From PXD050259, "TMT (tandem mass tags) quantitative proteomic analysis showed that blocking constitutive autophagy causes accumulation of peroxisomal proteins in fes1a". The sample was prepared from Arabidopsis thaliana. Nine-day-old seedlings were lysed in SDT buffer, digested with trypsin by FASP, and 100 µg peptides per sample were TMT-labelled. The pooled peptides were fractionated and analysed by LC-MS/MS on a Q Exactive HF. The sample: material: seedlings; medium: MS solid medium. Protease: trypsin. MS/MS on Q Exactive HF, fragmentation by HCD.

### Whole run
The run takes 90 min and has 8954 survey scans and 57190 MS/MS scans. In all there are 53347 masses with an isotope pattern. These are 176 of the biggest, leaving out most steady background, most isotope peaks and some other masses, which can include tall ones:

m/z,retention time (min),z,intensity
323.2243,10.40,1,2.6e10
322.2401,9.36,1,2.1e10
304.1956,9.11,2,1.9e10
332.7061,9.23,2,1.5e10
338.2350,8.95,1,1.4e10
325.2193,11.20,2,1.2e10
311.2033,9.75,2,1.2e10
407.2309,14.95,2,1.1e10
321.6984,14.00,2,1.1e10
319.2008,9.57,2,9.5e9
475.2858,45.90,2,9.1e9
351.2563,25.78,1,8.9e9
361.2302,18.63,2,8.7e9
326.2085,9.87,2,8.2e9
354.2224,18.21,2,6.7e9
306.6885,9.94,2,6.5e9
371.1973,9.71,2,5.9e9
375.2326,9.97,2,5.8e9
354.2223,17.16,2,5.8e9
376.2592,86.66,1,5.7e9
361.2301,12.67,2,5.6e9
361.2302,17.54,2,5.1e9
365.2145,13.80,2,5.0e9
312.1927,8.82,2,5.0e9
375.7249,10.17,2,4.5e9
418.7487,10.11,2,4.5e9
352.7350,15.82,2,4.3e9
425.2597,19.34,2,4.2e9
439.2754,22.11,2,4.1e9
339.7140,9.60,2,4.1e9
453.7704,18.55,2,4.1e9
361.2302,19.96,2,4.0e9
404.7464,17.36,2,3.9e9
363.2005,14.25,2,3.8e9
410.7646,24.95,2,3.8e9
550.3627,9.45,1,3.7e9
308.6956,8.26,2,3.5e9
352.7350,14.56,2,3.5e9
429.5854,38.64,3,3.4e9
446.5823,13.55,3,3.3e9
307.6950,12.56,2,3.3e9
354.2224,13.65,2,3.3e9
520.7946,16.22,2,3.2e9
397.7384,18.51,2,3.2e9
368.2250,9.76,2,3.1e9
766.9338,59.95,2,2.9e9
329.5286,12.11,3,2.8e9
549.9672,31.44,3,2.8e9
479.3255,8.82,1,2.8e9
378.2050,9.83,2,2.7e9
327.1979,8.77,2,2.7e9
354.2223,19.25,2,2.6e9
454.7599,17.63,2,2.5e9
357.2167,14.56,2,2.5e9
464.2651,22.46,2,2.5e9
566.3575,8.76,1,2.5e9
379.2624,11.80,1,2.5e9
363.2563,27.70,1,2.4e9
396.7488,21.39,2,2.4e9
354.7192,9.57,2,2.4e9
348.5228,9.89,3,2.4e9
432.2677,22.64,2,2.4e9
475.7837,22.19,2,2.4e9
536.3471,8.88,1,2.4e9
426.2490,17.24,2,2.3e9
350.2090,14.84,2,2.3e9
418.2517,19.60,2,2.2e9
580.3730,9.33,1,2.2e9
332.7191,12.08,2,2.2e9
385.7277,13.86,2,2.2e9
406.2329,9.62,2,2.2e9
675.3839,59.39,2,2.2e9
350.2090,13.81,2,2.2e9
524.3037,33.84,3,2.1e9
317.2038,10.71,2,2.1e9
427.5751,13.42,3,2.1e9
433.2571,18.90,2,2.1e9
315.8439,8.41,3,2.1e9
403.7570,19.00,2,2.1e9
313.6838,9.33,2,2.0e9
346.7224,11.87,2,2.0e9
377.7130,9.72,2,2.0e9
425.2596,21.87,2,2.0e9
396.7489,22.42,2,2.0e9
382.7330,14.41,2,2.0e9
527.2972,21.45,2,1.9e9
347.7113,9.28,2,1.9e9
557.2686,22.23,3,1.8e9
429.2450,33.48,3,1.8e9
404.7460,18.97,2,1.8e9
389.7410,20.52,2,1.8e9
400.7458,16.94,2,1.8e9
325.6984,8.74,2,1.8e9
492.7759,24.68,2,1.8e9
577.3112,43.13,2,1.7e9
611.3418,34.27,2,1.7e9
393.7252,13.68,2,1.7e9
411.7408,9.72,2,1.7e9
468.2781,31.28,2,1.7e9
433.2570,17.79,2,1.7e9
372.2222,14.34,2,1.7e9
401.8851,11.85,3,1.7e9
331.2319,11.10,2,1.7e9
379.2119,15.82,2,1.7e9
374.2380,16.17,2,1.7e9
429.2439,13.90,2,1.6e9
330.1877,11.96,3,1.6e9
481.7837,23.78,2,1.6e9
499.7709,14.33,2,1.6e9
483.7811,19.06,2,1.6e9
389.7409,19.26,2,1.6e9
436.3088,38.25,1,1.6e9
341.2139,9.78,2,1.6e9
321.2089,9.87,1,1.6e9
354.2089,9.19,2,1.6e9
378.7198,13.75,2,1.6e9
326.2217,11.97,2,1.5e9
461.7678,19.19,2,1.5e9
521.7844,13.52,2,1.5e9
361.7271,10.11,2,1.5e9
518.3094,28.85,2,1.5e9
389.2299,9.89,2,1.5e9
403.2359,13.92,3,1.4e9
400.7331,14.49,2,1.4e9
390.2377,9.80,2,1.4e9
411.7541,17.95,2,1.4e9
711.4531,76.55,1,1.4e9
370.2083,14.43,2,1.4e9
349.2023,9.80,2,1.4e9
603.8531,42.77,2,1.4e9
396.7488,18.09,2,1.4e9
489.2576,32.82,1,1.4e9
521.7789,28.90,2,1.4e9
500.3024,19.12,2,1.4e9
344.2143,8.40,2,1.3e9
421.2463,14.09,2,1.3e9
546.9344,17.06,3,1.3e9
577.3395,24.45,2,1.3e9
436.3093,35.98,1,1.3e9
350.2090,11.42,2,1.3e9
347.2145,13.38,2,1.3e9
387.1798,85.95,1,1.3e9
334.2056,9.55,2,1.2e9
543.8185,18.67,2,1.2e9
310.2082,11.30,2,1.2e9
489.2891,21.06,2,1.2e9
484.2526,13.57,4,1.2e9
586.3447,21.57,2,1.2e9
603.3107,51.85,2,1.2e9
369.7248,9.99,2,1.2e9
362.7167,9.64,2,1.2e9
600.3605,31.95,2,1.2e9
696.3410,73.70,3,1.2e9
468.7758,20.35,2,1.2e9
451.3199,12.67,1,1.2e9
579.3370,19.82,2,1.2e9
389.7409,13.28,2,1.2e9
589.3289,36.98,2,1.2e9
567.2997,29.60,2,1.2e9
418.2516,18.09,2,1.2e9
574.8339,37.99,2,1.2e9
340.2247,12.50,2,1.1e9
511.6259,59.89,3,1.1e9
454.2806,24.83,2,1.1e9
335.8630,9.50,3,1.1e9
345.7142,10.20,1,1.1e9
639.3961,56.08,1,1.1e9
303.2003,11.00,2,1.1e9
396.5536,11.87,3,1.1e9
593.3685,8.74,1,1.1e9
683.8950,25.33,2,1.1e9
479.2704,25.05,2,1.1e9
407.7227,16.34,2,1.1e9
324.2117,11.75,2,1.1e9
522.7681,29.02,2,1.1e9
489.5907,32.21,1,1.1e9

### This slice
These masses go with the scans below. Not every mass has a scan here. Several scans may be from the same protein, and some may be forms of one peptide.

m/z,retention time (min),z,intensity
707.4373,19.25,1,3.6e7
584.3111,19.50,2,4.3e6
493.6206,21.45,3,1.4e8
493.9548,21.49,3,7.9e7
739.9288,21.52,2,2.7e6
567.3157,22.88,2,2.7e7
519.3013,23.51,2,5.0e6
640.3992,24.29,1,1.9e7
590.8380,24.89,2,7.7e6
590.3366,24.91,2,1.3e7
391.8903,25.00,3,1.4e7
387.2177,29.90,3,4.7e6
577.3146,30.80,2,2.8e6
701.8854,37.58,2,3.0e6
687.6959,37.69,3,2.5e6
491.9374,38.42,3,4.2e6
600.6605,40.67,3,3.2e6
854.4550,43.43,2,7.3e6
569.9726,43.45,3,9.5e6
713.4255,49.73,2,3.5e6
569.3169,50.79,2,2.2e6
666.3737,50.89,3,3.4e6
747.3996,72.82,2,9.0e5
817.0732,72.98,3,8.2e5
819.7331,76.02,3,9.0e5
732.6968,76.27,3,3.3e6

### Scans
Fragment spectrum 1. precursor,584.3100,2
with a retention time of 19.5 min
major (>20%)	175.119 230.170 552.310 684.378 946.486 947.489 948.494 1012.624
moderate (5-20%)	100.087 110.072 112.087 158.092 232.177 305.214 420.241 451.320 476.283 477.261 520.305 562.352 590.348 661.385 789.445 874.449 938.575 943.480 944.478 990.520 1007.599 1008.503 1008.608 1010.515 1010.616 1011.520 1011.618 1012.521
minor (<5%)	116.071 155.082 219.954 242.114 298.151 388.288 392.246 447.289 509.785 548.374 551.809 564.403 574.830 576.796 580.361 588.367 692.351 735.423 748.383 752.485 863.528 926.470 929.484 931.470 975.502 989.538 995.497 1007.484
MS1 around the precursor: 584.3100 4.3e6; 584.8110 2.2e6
Annotated peaks: 175.12: y_1; 748.38: y_7; 420.24: b_1; 477.26: b_2; 590.35: b_3; 661.39: b_4; 789.45: b_5; 158.09: y_1-NH3; 684.38: y_7-CH4SO; 975.50: b_7-H2O; 392.25: a_1; 562.35: a_3; 552.31: parent-CH4SO++; 112.09: imm R-NH3; 305.21: whole tag
Top hit: [TMTpro]-DGIAQGM[Oxidation]R
Estimated confidence: 0.85
Alternative assignments: something else (0.15)
From: Pre-mRNA-processing factor 17 (Q9XIJ3)

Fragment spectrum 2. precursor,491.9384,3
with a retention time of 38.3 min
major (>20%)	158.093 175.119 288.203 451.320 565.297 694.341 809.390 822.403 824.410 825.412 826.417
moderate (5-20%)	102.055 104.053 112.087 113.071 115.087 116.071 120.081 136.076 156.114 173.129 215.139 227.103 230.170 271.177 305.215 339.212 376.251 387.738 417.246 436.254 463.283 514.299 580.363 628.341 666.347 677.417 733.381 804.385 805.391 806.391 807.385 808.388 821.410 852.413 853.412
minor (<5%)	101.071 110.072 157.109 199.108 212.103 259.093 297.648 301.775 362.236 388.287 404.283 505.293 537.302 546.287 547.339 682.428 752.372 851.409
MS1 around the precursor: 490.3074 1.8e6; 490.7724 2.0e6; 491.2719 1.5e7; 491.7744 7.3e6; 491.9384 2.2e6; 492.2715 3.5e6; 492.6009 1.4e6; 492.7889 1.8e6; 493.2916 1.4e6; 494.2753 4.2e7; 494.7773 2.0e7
Annotated peaks: 175.12: y_1; 288.20: y_2; 417.25: y_3; 514.30: y_4; 628.34: y_5; 376.25: b_1; 505.29: b_2; 733.38: b_6; 157.11: y_1-H2O; 158.09: y_1-NH3; 271.18: y_2-NH3; 102.06: imm E; 112.09: imm R-NH3; 305.22: whole tag
Top hit: [TMTpro]-AEGGGGINPEIR
Estimated confidence: 0.99
From: CDGSH iron-sulfur domain-containing protein NEET (NEET, Q9FLI7)

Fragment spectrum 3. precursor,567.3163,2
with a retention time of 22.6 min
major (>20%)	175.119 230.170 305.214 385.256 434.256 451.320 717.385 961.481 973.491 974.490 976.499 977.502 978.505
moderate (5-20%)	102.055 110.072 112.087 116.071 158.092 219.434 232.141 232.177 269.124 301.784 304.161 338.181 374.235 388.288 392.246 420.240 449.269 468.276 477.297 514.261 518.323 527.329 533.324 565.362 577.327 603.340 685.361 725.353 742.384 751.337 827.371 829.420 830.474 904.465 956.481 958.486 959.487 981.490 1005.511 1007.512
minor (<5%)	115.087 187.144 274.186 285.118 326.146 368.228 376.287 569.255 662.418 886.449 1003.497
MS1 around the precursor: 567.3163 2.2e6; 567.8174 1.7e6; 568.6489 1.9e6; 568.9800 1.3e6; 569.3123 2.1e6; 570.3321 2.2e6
Annotated peaks: 175.12: y_1; 304.16: y_2; 685.36: y_6; 742.38: y_7; 392.25: b_1; 449.27: b_2; 603.34: b_4; 717.39: b_5; 830.47: b_6; 158.09: y_1-NH3; 514.26: y_4-NH3; 725.35: y_7-NH3; 518.32: a_3; 269.12: internal PGN; 326.15: internal GPGN; 102.06: imm E; 112.09: imm R-NH3; 305.21: whole tag
Top hit: [TMTpro]-SGPGNLER
Estimated confidence: 0.98
From: At5g52960 (MNB8.2, Q9LVV6)

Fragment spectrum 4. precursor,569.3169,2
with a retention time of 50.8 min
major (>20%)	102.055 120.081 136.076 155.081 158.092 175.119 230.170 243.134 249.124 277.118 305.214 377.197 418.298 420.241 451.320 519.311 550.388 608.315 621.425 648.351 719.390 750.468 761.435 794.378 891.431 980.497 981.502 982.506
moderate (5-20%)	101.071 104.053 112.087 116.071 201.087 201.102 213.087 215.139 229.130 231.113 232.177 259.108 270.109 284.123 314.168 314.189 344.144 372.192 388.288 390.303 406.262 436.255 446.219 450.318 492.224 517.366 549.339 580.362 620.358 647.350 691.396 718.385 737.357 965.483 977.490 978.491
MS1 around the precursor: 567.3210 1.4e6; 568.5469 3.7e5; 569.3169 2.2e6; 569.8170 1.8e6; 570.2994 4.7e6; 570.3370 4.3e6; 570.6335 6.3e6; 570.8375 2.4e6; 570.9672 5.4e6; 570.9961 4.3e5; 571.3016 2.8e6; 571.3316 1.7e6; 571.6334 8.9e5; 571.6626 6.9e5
Annotated peaks: 175.12: y_1; 377.20: y_3; 492.22: y_4; 418.30: b_1; 517.37: b_2; 761.44: b_4; 158.09: y_1-NH3; 229.13: y_2-NH3; 390.30: a_1; 102.06: imm E; 104.05: imm M; 112.09: imm R-NH3; 305.21: whole tag
Top hit: [TMTpro]-IVEDMAR
Estimated confidence: 0.95
From: Microtubule-associated protein TORTIFOLIA1 (TOR1, Q9T041)

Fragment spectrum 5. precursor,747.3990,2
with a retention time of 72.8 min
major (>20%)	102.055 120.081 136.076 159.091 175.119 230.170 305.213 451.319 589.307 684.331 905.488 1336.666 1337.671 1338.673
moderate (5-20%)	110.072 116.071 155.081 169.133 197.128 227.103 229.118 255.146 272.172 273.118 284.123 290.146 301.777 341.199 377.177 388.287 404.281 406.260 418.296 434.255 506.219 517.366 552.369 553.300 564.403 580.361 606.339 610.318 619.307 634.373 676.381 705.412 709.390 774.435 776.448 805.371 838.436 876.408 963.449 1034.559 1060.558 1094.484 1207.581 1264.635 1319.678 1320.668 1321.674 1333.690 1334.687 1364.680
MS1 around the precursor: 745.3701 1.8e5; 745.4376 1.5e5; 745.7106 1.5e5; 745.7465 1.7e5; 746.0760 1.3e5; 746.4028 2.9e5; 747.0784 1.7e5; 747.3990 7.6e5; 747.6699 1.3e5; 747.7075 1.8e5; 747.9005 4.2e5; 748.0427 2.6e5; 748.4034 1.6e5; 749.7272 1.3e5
Annotated peaks: 175.12: y_1; 290.15: y_2; 589.31: y_4; 434.26: b_1; 606.34: b_3; 705.41: b_4; 776.45: b_5; 905.49: b_6; 1319.68: b_9; 273.12: y_2-NH3; 406.26: a_1; 102.06: imm E; 159.09: imm W; 305.21: whole tag
Top hit: [TMTpro]-ETAVAEWIDR
Estimated confidence: 0.90
From: RNA pseudouridine synthase 6, chloroplastic (At4g21770, Q9SVS0)
Likely co-fragmented peptide: [TMTpro]-TM[Oxidation]GVEPVIMSAGELESDR (3+), giving 377.18: y_3; 506.22: y_4; 553.30: b_2; 610.32: b_3; 619.31: y_5; 709.39: b_4; 805.37: y_7; 876.41: y_8; 1094.48: y_10

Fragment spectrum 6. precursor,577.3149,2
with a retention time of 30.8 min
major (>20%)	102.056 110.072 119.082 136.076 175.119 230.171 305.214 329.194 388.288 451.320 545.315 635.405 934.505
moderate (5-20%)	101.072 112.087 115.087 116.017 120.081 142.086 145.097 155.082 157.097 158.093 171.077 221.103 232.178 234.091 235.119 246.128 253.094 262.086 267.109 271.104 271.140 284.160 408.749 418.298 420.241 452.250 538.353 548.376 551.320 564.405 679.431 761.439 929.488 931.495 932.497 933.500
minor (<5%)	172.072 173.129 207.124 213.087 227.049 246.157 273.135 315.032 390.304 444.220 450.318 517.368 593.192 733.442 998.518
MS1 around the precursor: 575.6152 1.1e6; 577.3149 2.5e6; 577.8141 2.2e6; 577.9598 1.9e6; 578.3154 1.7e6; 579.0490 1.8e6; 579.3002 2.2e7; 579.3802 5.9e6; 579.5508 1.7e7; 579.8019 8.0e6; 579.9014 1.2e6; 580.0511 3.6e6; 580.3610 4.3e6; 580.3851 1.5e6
Relative to scan 4, this peptide measures about 16.00 Da heavier. Shared peaks include that scan's b_1, b_2, b_4 and y_1.
Annotated peaks: 175.12: y_1; 246.16: y_2; 418.30: b_1; 517.37: b_2; 761.44: b_4; 158.09: y_1-NH3; 329.19: y_3-CH4SO; 444.22: y_4-CH4SO; 390.30: a_1; 733.44: a_4; 545.32: parent-CH4SO++; 102.06: imm E; 112.09: imm R-NH3; 305.21: whole tag
Top hit: [TMTpro]-IVEDM[Oxidation]AR
Estimated confidence: 0.90
From: Microtubule-associated protein TORTIFOLIA1 (TOR1, Q9T041)

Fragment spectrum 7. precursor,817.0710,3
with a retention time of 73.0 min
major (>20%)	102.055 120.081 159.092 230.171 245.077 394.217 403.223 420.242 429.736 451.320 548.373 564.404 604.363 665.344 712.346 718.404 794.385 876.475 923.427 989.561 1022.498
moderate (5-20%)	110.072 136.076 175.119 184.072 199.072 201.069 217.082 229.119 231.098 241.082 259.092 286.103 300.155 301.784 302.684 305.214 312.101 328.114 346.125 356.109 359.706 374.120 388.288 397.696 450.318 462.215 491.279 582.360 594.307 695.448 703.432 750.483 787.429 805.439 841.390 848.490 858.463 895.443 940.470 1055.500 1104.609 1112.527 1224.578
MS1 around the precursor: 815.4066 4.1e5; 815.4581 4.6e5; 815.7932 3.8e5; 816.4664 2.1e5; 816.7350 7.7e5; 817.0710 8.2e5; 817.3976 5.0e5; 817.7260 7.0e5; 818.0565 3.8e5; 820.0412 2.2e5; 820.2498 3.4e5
Annotated peaks: 451.32: y_1; 564.40: y_2; 750.48: y_3; 594.31: b_3; 665.34: b_4; 794.39: b_5; 923.43: b_6; 1022.50: b_7; 328.11: internal DTE-H2O; 346.13: internal DTE; 356.11: internal EDE-H2O; 374.12: internal EDE; 102.06: imm E; 159.09: imm W; 305.21: whole tag
Top hit: [TMTpro]-SSDAEEVSDTEDEWLK[TMTpro] isolated at M+1
Estimated confidence: 0.99
From: At5g52960 (MNB8.2, Q9LVV6)

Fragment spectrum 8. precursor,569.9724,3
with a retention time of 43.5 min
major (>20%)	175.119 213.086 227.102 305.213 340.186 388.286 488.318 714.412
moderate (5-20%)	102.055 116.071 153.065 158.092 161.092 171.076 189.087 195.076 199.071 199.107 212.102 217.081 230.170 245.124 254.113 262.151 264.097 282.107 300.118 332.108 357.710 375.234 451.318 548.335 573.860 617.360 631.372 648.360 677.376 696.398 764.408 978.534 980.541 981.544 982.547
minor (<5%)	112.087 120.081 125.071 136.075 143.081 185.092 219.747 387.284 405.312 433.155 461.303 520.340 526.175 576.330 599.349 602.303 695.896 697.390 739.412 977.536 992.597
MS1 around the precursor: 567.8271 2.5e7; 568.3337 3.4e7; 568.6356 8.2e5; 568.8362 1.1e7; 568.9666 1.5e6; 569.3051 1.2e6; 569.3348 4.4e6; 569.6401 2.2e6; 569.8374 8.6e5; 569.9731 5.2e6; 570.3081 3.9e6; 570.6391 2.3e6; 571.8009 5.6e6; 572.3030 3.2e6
Annotated peaks: 175.12: y_1; 262.15: y_2; 375.23: y_3; 488.32: y_4; 617.36: y_5; 714.41: y_6; 357.71: y_6++; 573.86: y_7++; 631.37: y_8++; 695.90: y_9++; 739.41: y_10++; 158.09: y_1-NH3; 245.12: y_2-NH3; 599.35: y_5-H2O; 696.40: y_6-H2O; 697.39: y_6-NH3; 213.09: b_2-H2O; 300.12: b_3-H2O; 102.06: a_1; 332.11: internal SED; 340.19: internal PEI; 433.16: internal TSED; 677.38: internal EDK[TMTpro]; 764.41: internal SEDK[TMTpro]; 112.09: imm R-NH3; 305.21: whole tag
Top hit: [Acetyl]-STSEDK[TMTpro]PEIISR
Estimated confidence: 0.99
From: hypothetical protein (AT9943_LOCUS9383, A0A7G2EKA0)

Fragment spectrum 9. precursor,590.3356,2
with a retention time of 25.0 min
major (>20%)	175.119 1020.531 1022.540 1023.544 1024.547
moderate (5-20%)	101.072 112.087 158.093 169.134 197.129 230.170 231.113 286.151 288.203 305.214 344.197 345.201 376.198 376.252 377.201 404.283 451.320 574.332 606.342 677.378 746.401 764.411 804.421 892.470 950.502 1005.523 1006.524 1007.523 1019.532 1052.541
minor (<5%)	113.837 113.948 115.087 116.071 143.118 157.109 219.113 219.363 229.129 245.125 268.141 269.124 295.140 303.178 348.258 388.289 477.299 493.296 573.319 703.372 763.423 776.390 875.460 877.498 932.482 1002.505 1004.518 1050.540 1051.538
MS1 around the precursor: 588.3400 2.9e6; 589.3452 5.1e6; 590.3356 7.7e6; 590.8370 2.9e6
Annotated peaks: 175.12: y_1; 303.18: y_2; 574.33: y_5; 703.37: y_6; 804.42: y_7; 376.25: b_1; 477.30: b_2; 606.34: b_3; 677.38: b_4; 764.41: b_5; 877.50: b_6; 157.11: y_1-H2O; 158.09: y_1-NH3; 286.15: y_2-NH3; 746.40: b_5-H2O; 348.26: a_1; 101.07: imm Q; 112.09: imm R-NH3; 305.21: whole tag
Top hit: [TMTpro]-ATEASLQR
Estimated confidence: 0.99
From: Cytochrome P450 86A2 (CYP86A2, O23066) (or a close relative)

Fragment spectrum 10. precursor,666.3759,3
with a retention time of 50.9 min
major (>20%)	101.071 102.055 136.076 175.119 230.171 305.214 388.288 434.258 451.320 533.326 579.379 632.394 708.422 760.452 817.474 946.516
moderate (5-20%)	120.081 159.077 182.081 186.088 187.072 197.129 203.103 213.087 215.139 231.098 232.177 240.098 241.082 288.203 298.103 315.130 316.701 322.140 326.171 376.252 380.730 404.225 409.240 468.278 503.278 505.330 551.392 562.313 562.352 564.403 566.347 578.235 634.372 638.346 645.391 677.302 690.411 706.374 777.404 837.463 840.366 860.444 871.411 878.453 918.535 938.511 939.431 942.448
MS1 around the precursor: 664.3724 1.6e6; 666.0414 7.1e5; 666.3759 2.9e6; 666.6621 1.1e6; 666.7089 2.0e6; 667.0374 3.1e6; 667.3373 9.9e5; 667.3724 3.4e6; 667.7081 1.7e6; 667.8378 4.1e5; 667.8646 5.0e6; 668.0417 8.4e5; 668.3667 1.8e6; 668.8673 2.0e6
Annotated peaks: 451.32: y_1; 579.38: y_2; 708.42: y_3; 837.46: y_4; 938.51: y_5; 434.26: b_1; 533.33: b_2; 632.39: b_3; 760.45: b_4; 817.47: b_5; 946.52: b_6; 562.35: y_2-NH3; 690.41: y_3-H2O; 505.33: a_2; 159.08: internal GE-CO; 186.09: internal QG; 187.07: internal GE; 197.13: internal LT-H2O; 203.10: internal TE-CO; 213.09: internal TE-H2O; 215.14: internal LT; 231.10: internal TE; 315.13: internal QGE; 101.07: imm Q; 102.06: imm E; 305.21: whole tag
Top hit: [TMTpro]-EVVQGELTEEQK[TMTpro]
Estimated confidence: 0.99
From: Pre-mRNA-processing factor 17 (Q9XIJ3)

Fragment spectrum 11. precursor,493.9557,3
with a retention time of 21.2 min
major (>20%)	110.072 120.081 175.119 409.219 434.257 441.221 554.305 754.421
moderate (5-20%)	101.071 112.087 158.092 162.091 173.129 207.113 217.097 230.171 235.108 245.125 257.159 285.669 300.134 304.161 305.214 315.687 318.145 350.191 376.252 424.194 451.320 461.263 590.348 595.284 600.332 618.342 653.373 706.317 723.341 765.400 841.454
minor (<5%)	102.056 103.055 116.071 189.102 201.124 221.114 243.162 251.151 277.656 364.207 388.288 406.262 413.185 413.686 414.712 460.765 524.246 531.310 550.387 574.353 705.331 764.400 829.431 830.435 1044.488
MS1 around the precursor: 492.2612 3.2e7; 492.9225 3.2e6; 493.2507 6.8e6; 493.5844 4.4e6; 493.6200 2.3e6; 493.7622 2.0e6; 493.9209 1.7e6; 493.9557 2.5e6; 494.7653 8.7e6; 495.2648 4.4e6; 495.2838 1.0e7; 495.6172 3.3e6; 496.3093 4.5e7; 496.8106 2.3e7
Annotated peaks: 451.32: y_1; 550.39: y_2; 376.25: b_1; 257.16: b_2++; 285.67: b_3++; 350.19: b_4++; 414.71: b_5++; 102.06: imm E; 110.07: imm H; 305.21: whole tag
Top hit: [TMTpro]-AHGEETVK[TMTpro] isolated at M+1
Estimated confidence: 0.90
From: hypothetical protein (AT9943_LOCUS9383, A0A7G2EKA0)

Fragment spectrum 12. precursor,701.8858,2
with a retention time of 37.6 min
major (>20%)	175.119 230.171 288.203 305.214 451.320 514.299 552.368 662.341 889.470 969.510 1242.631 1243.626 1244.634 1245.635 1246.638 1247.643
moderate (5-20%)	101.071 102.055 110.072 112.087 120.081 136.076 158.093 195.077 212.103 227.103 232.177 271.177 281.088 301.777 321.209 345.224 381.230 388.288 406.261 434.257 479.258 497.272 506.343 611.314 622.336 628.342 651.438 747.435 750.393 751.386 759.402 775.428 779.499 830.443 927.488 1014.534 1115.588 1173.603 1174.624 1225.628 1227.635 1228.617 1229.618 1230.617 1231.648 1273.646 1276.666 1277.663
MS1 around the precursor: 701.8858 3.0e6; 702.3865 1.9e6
Relative to scan 2, the neutral mass is about 71.04 Da lighter. Shared peaks include that scan's y_1, y_2, y_4 and y_5. Shifted by that mass: that scan's b_2 to 434.26 (b_1 here), b_6 to 662.34 (b_5 here).
Annotated peaks: 175.12: y_1; 288.20: y_2; 514.30: y_4; 628.34: y_5; 969.51: y_10; 434.26: b_1; 662.34: b_5; 775.43: b_6; 889.47: b_7; 158.09: y_1-NH3; 271.18: y_2-NH3; 497.27: y_4-NH3; 611.31: y_5-NH3; 406.26: a_1; 747.44: a_6; 102.06: imm E; 112.09: imm R-NH3; 305.21: whole tag
Top hit: [TMTpro]-EGGGGINPEIR
Estimated confidence: 0.99
From: CDGSH iron-sulfur domain-containing protein NEET (NEET, Q9FLI7)

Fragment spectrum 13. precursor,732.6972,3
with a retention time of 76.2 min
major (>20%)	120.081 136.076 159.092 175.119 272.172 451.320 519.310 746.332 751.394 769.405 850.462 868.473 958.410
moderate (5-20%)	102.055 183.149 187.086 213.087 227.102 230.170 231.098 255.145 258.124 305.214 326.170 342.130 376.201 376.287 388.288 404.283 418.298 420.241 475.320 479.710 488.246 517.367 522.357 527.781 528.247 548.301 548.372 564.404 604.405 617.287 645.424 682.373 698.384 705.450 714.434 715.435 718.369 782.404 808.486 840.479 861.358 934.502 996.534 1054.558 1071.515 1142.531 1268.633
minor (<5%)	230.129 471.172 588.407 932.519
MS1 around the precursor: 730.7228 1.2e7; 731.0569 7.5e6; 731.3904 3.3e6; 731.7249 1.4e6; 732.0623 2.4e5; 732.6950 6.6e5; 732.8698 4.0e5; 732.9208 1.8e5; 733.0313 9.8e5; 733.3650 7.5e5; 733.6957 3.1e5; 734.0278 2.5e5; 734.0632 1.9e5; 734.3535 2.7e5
Annotated peaks: 175.12: y_1; 272.17: y_2; 488.25: y_4; 617.29: y_5; 746.33: y_6; 861.36: y_7; 958.41: y_8; 479.71: y_8++; 1142.53: y_10; 420.24: b_1; 519.31: b_2; 682.37: b_3; 769.41: b_4; 868.47: b_5; 1054.56: b_6; 255.15: y_2-NH3; 751.39: b_4-H2O; 850.46: b_5-H2O; 840.48: a_5; 213.09: internal PD; 227.10: internal EP; 230.13: internal WA-CO; 258.12: internal WA; 326.17: internal LPD; 342.13: internal PDE; 471.17: internal PDEE; 102.06: imm E; 136.08: imm Y; 159.09: imm W; 305.21: whole tag
Top hit: [TMTpro]-DVYSVWALPDEESEPR
Estimated confidence: 0.99
From: Cyclic phosphodiesterase (At4g18930, O04147)

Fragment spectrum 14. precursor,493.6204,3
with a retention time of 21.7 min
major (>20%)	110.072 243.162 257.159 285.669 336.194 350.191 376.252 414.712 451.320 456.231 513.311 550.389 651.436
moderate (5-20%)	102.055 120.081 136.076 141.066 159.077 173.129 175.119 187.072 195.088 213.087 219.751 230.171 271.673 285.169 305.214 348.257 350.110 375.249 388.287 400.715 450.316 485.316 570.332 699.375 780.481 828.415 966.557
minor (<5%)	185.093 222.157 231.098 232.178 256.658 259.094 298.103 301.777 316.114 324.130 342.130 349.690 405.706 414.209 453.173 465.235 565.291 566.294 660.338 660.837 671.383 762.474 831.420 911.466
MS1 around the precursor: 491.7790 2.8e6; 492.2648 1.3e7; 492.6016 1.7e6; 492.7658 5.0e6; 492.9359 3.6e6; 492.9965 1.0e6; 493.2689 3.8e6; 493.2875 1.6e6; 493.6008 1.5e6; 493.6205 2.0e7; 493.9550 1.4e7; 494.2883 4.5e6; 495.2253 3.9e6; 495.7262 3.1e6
Annotated peaks: 451.32: y_1; 550.39: y_2; 651.44: y_3; 780.48: y_4; 376.25: b_1; 513.31: b_2; 257.16: b_2++; 570.33: b_3; 285.67: b_3++; 699.38: b_4; 350.19: b_4++; 828.42: b_5; 414.71: b_5++; 465.24: b_6++; 762.47: y_4-H2O; 405.71: b_5-H2O++; 456.23: b_6-H2O++; 348.26: a_1; 485.32: a_2; 671.38: a_4; 159.08: internal GE-CO; 187.07: internal GE; 195.09: internal HG; 213.09: internal ET-H2O; 231.10: internal ET; 259.09: internal EE; 298.10: internal GEE-H2O; 316.11: internal GEE; 324.13: internal HGE; 453.17: internal HGEE; 102.06: imm E; 110.07: imm H; 305.21: whole tag
Top hit: [TMTpro]-AHGEETVK[TMTpro]
Estimated confidence: 0.99
From: hypothetical protein (AT9943_LOCUS9383, A0A7G2EKA0)

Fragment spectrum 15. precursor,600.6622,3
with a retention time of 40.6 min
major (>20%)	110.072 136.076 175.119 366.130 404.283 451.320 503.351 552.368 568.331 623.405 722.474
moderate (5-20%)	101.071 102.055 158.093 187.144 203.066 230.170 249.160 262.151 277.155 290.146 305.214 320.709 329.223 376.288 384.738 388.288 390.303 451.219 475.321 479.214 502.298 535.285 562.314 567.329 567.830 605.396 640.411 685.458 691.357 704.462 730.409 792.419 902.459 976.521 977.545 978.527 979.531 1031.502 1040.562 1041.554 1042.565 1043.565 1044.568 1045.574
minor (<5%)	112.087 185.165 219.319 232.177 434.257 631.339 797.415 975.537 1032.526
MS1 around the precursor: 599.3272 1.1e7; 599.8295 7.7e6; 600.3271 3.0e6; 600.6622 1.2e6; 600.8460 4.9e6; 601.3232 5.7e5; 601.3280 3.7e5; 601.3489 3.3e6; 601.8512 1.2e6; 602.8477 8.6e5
Annotated peaks: 175.12: y_1; 290.15: y_2; 502.30: y_4; 631.34: y_5; 730.41: y_6; 902.46: y_8; 1031.50: y_9; 404.28: b_1; 503.35: b_2; 640.41: b_3; 320.71: b_3++; 384.74: b_4++; 535.29: b_7++; 158.09: y_1-NH3; 376.29: a_1; 101.07: imm Q; 102.06: imm E; 110.07: imm H; 112.09: imm R-NH3; 305.21: whole tag
Top hit: [TMTpro]-VVHQEGDVEIVDR isolated at M+1
Estimated confidence: 0.99
From: hypothetical protein (AT9943_LOCUS9383, A0A7G2EKA0)

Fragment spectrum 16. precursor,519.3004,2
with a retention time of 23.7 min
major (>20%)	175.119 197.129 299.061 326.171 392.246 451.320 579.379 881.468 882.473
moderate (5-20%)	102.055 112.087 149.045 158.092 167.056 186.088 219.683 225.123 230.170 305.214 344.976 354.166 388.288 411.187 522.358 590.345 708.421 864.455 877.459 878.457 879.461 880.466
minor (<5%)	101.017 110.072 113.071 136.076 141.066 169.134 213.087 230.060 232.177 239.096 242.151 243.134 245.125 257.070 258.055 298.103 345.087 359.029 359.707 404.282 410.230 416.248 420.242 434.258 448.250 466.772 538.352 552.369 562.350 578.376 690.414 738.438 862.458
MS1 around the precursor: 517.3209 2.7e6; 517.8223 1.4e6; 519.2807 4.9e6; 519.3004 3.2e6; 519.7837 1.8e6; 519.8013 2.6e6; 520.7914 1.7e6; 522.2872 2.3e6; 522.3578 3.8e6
Annotated peaks: no assignments
Top hit: unknown

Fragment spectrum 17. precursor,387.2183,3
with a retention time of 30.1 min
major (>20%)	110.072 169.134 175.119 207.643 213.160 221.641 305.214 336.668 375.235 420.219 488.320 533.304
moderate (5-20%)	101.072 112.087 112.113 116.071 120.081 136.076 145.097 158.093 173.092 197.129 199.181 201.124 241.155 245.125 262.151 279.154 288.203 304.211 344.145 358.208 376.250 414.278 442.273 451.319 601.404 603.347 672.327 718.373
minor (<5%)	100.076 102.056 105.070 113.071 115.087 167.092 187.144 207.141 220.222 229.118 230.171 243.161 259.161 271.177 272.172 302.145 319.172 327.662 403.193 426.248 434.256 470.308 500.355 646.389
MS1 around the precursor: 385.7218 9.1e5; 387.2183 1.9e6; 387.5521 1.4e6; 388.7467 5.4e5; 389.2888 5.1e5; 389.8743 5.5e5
Annotated peaks: 175.12: y_1; 262.15: y_2; 375.24: y_3; 488.32: y_4; 603.35: y_5; 718.37: y_6; 442.27: b_1; 221.64: b_1++; 279.15: b_2++; 672.33: b_3; 336.67: b_3++; 158.09: y_1-NH3; 245.13: y_2-NH3; 358.21: y_3-NH3; 470.31: y_4-H2O; 327.66: b_3-H2O++; 414.28: a_1; 201.12: internal LS; 229.12: internal DL; 344.15: internal DDL; 110.07: imm H; 112.09: imm R-NH3; 305.21: whole tag
Top hit: [TMTpro]-HDDLLSR
Estimated confidence: 0.99
From: Cytochrome P450 86A2 (CYP86A2, O23066) (or a close relative)

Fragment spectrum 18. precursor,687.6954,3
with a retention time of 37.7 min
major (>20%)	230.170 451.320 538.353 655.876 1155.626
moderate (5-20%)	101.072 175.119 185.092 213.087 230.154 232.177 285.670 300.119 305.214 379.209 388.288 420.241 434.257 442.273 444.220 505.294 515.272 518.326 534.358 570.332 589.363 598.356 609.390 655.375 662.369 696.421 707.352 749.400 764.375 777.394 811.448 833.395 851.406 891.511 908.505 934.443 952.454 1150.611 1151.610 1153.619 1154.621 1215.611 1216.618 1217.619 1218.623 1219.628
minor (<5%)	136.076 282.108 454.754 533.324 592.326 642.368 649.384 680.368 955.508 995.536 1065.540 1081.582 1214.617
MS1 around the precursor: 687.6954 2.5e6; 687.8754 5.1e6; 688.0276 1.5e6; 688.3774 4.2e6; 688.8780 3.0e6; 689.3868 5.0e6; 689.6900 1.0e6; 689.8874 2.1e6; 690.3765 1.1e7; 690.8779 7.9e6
Annotated peaks: 451.32: y_1; 538.35: y_2; 609.39: y_3; 696.42: y_4; 811.45: y_5; 908.51: y_6; 454.75: y_6++; 995.54: y_7; 434.26: b_1; 505.29: b_2; 592.33: b_3; 707.35: b_4; 764.38: b_5; 851.41: b_6; 952.45: b_7; 1065.54: b_8; 833.40: b_6-H2O; 934.44: b_7-H2O; 282.11: internal SPD-H2O; 300.12: internal SPD; 305.21: whole tag
Top hit: [TMTpro]-EASDGSTLSPDSASK[TMTpro] isolated at M+1
Estimated confidence: 0.99
From: Microtubule-associated protein TORTIFOLIA1 (TOR1, Q9T041)

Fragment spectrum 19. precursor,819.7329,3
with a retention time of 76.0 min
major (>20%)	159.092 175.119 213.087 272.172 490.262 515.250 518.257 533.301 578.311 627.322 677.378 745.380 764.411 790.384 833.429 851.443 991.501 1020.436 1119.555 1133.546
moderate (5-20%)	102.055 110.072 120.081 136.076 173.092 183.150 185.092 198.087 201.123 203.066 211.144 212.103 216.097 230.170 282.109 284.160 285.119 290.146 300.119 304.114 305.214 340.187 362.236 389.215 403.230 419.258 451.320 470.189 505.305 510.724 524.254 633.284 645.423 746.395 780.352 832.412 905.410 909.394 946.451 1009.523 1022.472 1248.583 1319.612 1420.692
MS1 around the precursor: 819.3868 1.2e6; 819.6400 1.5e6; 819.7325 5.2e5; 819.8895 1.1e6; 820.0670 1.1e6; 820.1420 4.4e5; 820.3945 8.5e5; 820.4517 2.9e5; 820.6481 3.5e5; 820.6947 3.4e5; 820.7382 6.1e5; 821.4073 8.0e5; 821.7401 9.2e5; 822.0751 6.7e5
Annotated peaks: 175.12: y_1; 290.15: y_2; 389.22: y_3; 518.26: y_4; 633.28: y_5; 780.35: y_6; 909.39: y_7; 1022.47: y_8; 1248.58: y_10; 1319.61: y_11; 362.24: b_1; 578.31: b_3; 677.38: b_4; 764.41: b_5; 851.44: b_6; 746.40: b_5-H2O; 833.43: b_6-H2O; 340.19: internal EPL; 102.06: imm E; 120.08: imm F; 159.09: imm W; 305.21: whole tag
Top hit: [TMTpro]-GTDVSSWTAEPLEFDEVDR
Estimated confidence: 0.99
From: Cytochrome P450 86A2 (CYP86A2, O23066)

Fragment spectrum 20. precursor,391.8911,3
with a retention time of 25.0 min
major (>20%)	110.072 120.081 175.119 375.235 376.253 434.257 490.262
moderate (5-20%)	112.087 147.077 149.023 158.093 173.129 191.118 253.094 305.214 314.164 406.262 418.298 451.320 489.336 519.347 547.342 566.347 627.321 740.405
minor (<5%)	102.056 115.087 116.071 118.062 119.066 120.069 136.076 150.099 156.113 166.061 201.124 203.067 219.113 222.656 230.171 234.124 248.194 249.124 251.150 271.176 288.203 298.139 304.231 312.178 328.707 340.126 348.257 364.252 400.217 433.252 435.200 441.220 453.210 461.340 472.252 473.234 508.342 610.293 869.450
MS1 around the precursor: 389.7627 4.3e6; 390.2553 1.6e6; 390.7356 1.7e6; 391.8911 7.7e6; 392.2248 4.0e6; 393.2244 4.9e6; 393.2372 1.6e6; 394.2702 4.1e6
Annotated peaks: 175.12: y_1; 288.20: y_2; 375.24: y_3; 490.26: y_4; 627.32: y_5; 314.16: y_5++; 740.41: y_6; 434.26: b_1; 547.34: b_2; 400.22: b_4++; 158.09: y_1-NH3; 271.18: y_2-NH3; 472.25: y_4-H2O; 473.23: y_4-NH3; 610.29: y_5-NH3; 406.26: a_1; 519.35: a_2; 173.13: internal SI-CO; 201.12: internal SI; 203.07: internal DS; 251.15: internal IH; 253.09: internal HD; 340.13: internal HDS; 453.21: internal IHDS; 102.06: imm E; 110.07: imm H; 112.09: imm R-NH3; 305.21: whole tag
Top hit: [TMTpro]-EIHDSIR
Estimated confidence: 0.99
From: hypothetical protein (At3g09210, A0A654F6U1)

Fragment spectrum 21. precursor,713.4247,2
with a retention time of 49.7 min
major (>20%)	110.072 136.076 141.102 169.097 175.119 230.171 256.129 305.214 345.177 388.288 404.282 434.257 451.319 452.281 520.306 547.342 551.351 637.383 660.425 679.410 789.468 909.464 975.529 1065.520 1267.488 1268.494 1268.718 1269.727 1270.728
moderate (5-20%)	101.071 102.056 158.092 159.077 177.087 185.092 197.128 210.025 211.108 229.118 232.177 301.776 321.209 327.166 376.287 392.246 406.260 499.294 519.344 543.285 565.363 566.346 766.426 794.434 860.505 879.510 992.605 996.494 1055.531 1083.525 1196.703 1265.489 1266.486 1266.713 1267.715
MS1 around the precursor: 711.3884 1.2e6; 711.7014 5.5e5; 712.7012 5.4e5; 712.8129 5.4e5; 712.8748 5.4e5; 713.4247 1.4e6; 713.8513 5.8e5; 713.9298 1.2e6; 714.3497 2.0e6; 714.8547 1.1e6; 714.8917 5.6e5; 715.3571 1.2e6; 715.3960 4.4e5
Annotated peaks: 451.32: y_1; 566.35: y_2; 637.38: y_3; 766.43: y_4; 879.51: y_5; 434.26: b_1; 547.34: b_2; 660.43: b_3; 789.47: b_4; 860.51: b_5; 975.53: b_6; 406.26: a_1; 519.34: a_2; 102.06: imm E; 305.21: whole tag
Top hit: [TMTpro]-EIIEADK[TMTpro]
Estimated confidence: 0.99
From: F19K23.6 protein (F19K23.6, O04578)

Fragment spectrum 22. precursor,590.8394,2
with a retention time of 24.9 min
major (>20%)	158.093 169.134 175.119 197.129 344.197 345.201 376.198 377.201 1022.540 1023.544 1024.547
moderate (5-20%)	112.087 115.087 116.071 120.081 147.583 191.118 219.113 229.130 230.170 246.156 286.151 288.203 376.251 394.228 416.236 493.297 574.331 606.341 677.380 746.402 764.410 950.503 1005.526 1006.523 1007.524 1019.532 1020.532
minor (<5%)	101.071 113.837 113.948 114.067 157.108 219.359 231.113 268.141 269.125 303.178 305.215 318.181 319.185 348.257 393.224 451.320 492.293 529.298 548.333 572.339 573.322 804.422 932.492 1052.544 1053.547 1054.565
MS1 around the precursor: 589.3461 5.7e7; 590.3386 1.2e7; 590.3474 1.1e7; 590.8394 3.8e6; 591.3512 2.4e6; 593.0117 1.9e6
Annotated peaks: 175.12: y_1; 303.18: y_2; 574.33: y_5; 804.42: y_7; 376.25: b_1; 606.34: b_3; 677.38: b_4; 764.41: b_5; 157.11: y_1-H2O; 158.09: y_1-NH3; 286.15: y_2-NH3; 746.40: b_5-H2O; 348.26: a_1; 101.07: imm Q; 112.09: imm R-NH3; 305.22: whole tag
Top hit: [TMTpro]-ATEASLQR isolated at M+1
Estimated confidence: 0.99
From: Cytochrome P450 86A2 (CYP86A2, O23066) (or a close relative)

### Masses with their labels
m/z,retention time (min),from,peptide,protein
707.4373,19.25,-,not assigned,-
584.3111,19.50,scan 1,[TMTpro]-DGIAQGM[Oxidation]R,Pre-mRNA-processing factor 17 (Q9XIJ3)
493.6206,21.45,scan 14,[TMTpro]-AHGEETVK[TMTpro],hypothetical protein (A0A7G2EKA0)
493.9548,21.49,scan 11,[TMTpro]-AHGEETVK[TMTpro] isolated at M+1,hypothetical protein (A0A7G2EKA0)
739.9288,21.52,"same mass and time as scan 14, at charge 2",[TMTpro]-AHGEETVK[TMTpro],hypothetical protein (A0A7G2EKA0)
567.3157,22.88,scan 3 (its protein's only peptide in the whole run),[TMTpro]-SGPGNLER,MNB8.2 (rests on one peptide)
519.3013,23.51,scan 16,not assigned,-
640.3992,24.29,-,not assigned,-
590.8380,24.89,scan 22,[TMTpro]-ATEASLQR isolated at M+1,CYP86A2 (or a close relative)
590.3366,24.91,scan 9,[TMTpro]-ATEASLQR,CYP86A2 (or a close relative)
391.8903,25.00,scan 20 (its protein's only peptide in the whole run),[TMTpro]-EIHDSIR,hypothetical protein (A0A654F6U1) (rests on one peptide)
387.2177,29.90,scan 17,[TMTpro]-HDDLLSR,CYP86A2 (or a close relative)
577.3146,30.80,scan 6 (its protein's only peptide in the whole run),[TMTpro]-IVEDM[Oxidation]AR,TOR1 (rests on one peptide)
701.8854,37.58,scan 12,[TMTpro]-EGGGGINPEIR,NEET
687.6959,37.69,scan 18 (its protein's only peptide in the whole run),[TMTpro]-EASDGSTLSPDSASK[TMTpro] isolated at M+1,TOR1 (rests on one peptide)
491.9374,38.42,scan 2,[TMTpro]-AEGGGGINPEIR,NEET
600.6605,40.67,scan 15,[TMTpro]-VVHQEGDVEIVDR isolated at M+1,hypothetical protein (A0A7G2EKA0)
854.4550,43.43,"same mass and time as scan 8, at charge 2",[Acetyl]-STSEDK[TMTpro]PEIISR,hypothetical protein (A0A7G2EKA0)
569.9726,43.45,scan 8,[Acetyl]-STSEDK[TMTpro]PEIISR,hypothetical protein (A0A7G2EKA0)
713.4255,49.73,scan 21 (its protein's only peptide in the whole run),[TMTpro]-EIIEADK[TMTpro],F19K23.6 (rests on one peptide)
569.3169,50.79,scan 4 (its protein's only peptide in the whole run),[TMTpro]-IVEDMAR,TOR1 (rests on one peptide)
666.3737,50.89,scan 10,[TMTpro]-EVVQGELTEEQK[TMTpro],Pre-mRNA-processing factor 17 (Q9XIJ3)
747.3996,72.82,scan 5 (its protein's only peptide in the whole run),[TMTpro]-ETAVAEWIDR,At4g21770 (rests on one peptide)
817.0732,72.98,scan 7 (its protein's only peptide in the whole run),[TMTpro]-SSDAEEVSDTEDEWLK[TMTpro] isolated at M+1,MNB8.2 (rests on one peptide)
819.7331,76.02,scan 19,[TMTpro]-GTDVSSWTAEPLEFDEVDR,CYP86A2
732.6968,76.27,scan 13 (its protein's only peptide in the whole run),[TMTpro]-DVYSVWALPDEESEPR,At4g18930 (rests on one peptide)

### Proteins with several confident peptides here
- Scans 1 and 10: 2 peptides of Pre-mRNA-processing factor 17 (Q9XIJ3). These scans cover residues 85-92 and 200-211 of its 616 residues.
- Scans 2 and 12: 2 peptides of CDGSH iron-sulfur domain-containing protein NEET (NEET, Q9FLI7). These scans cover residues 40-51 of its 108 residues.
- Scans 3 and 7: 2 peptides of At5g52960 (MNB8.2, Q9LVV6). These scans cover residues 64-79 and 140-147 of its 170 residues.
- Scans 4, 6 and 18: 2 peptides of Microtubule-associated protein TORTIFOLIA1 (TOR1, Q9T041). These scans cover residues 362-376 and 552-558 of its 864 residues.
- Scans 8, 11, 14 and 15: 3 peptides of hypothetical protein (AT9943_LOCUS9383, A0A7G2EKA0). These scans cover residues 2-26 and 128-135 of its 335 residues.
- Scans 9, 17, 19 and 22: 3 peptides of Cytochrome P450 86A2 (CYP86A2, O23066). These scans cover residues 215-222, 277-283 and 346-364 of its 553 residues. 2 of the peptides could also come from a close relative.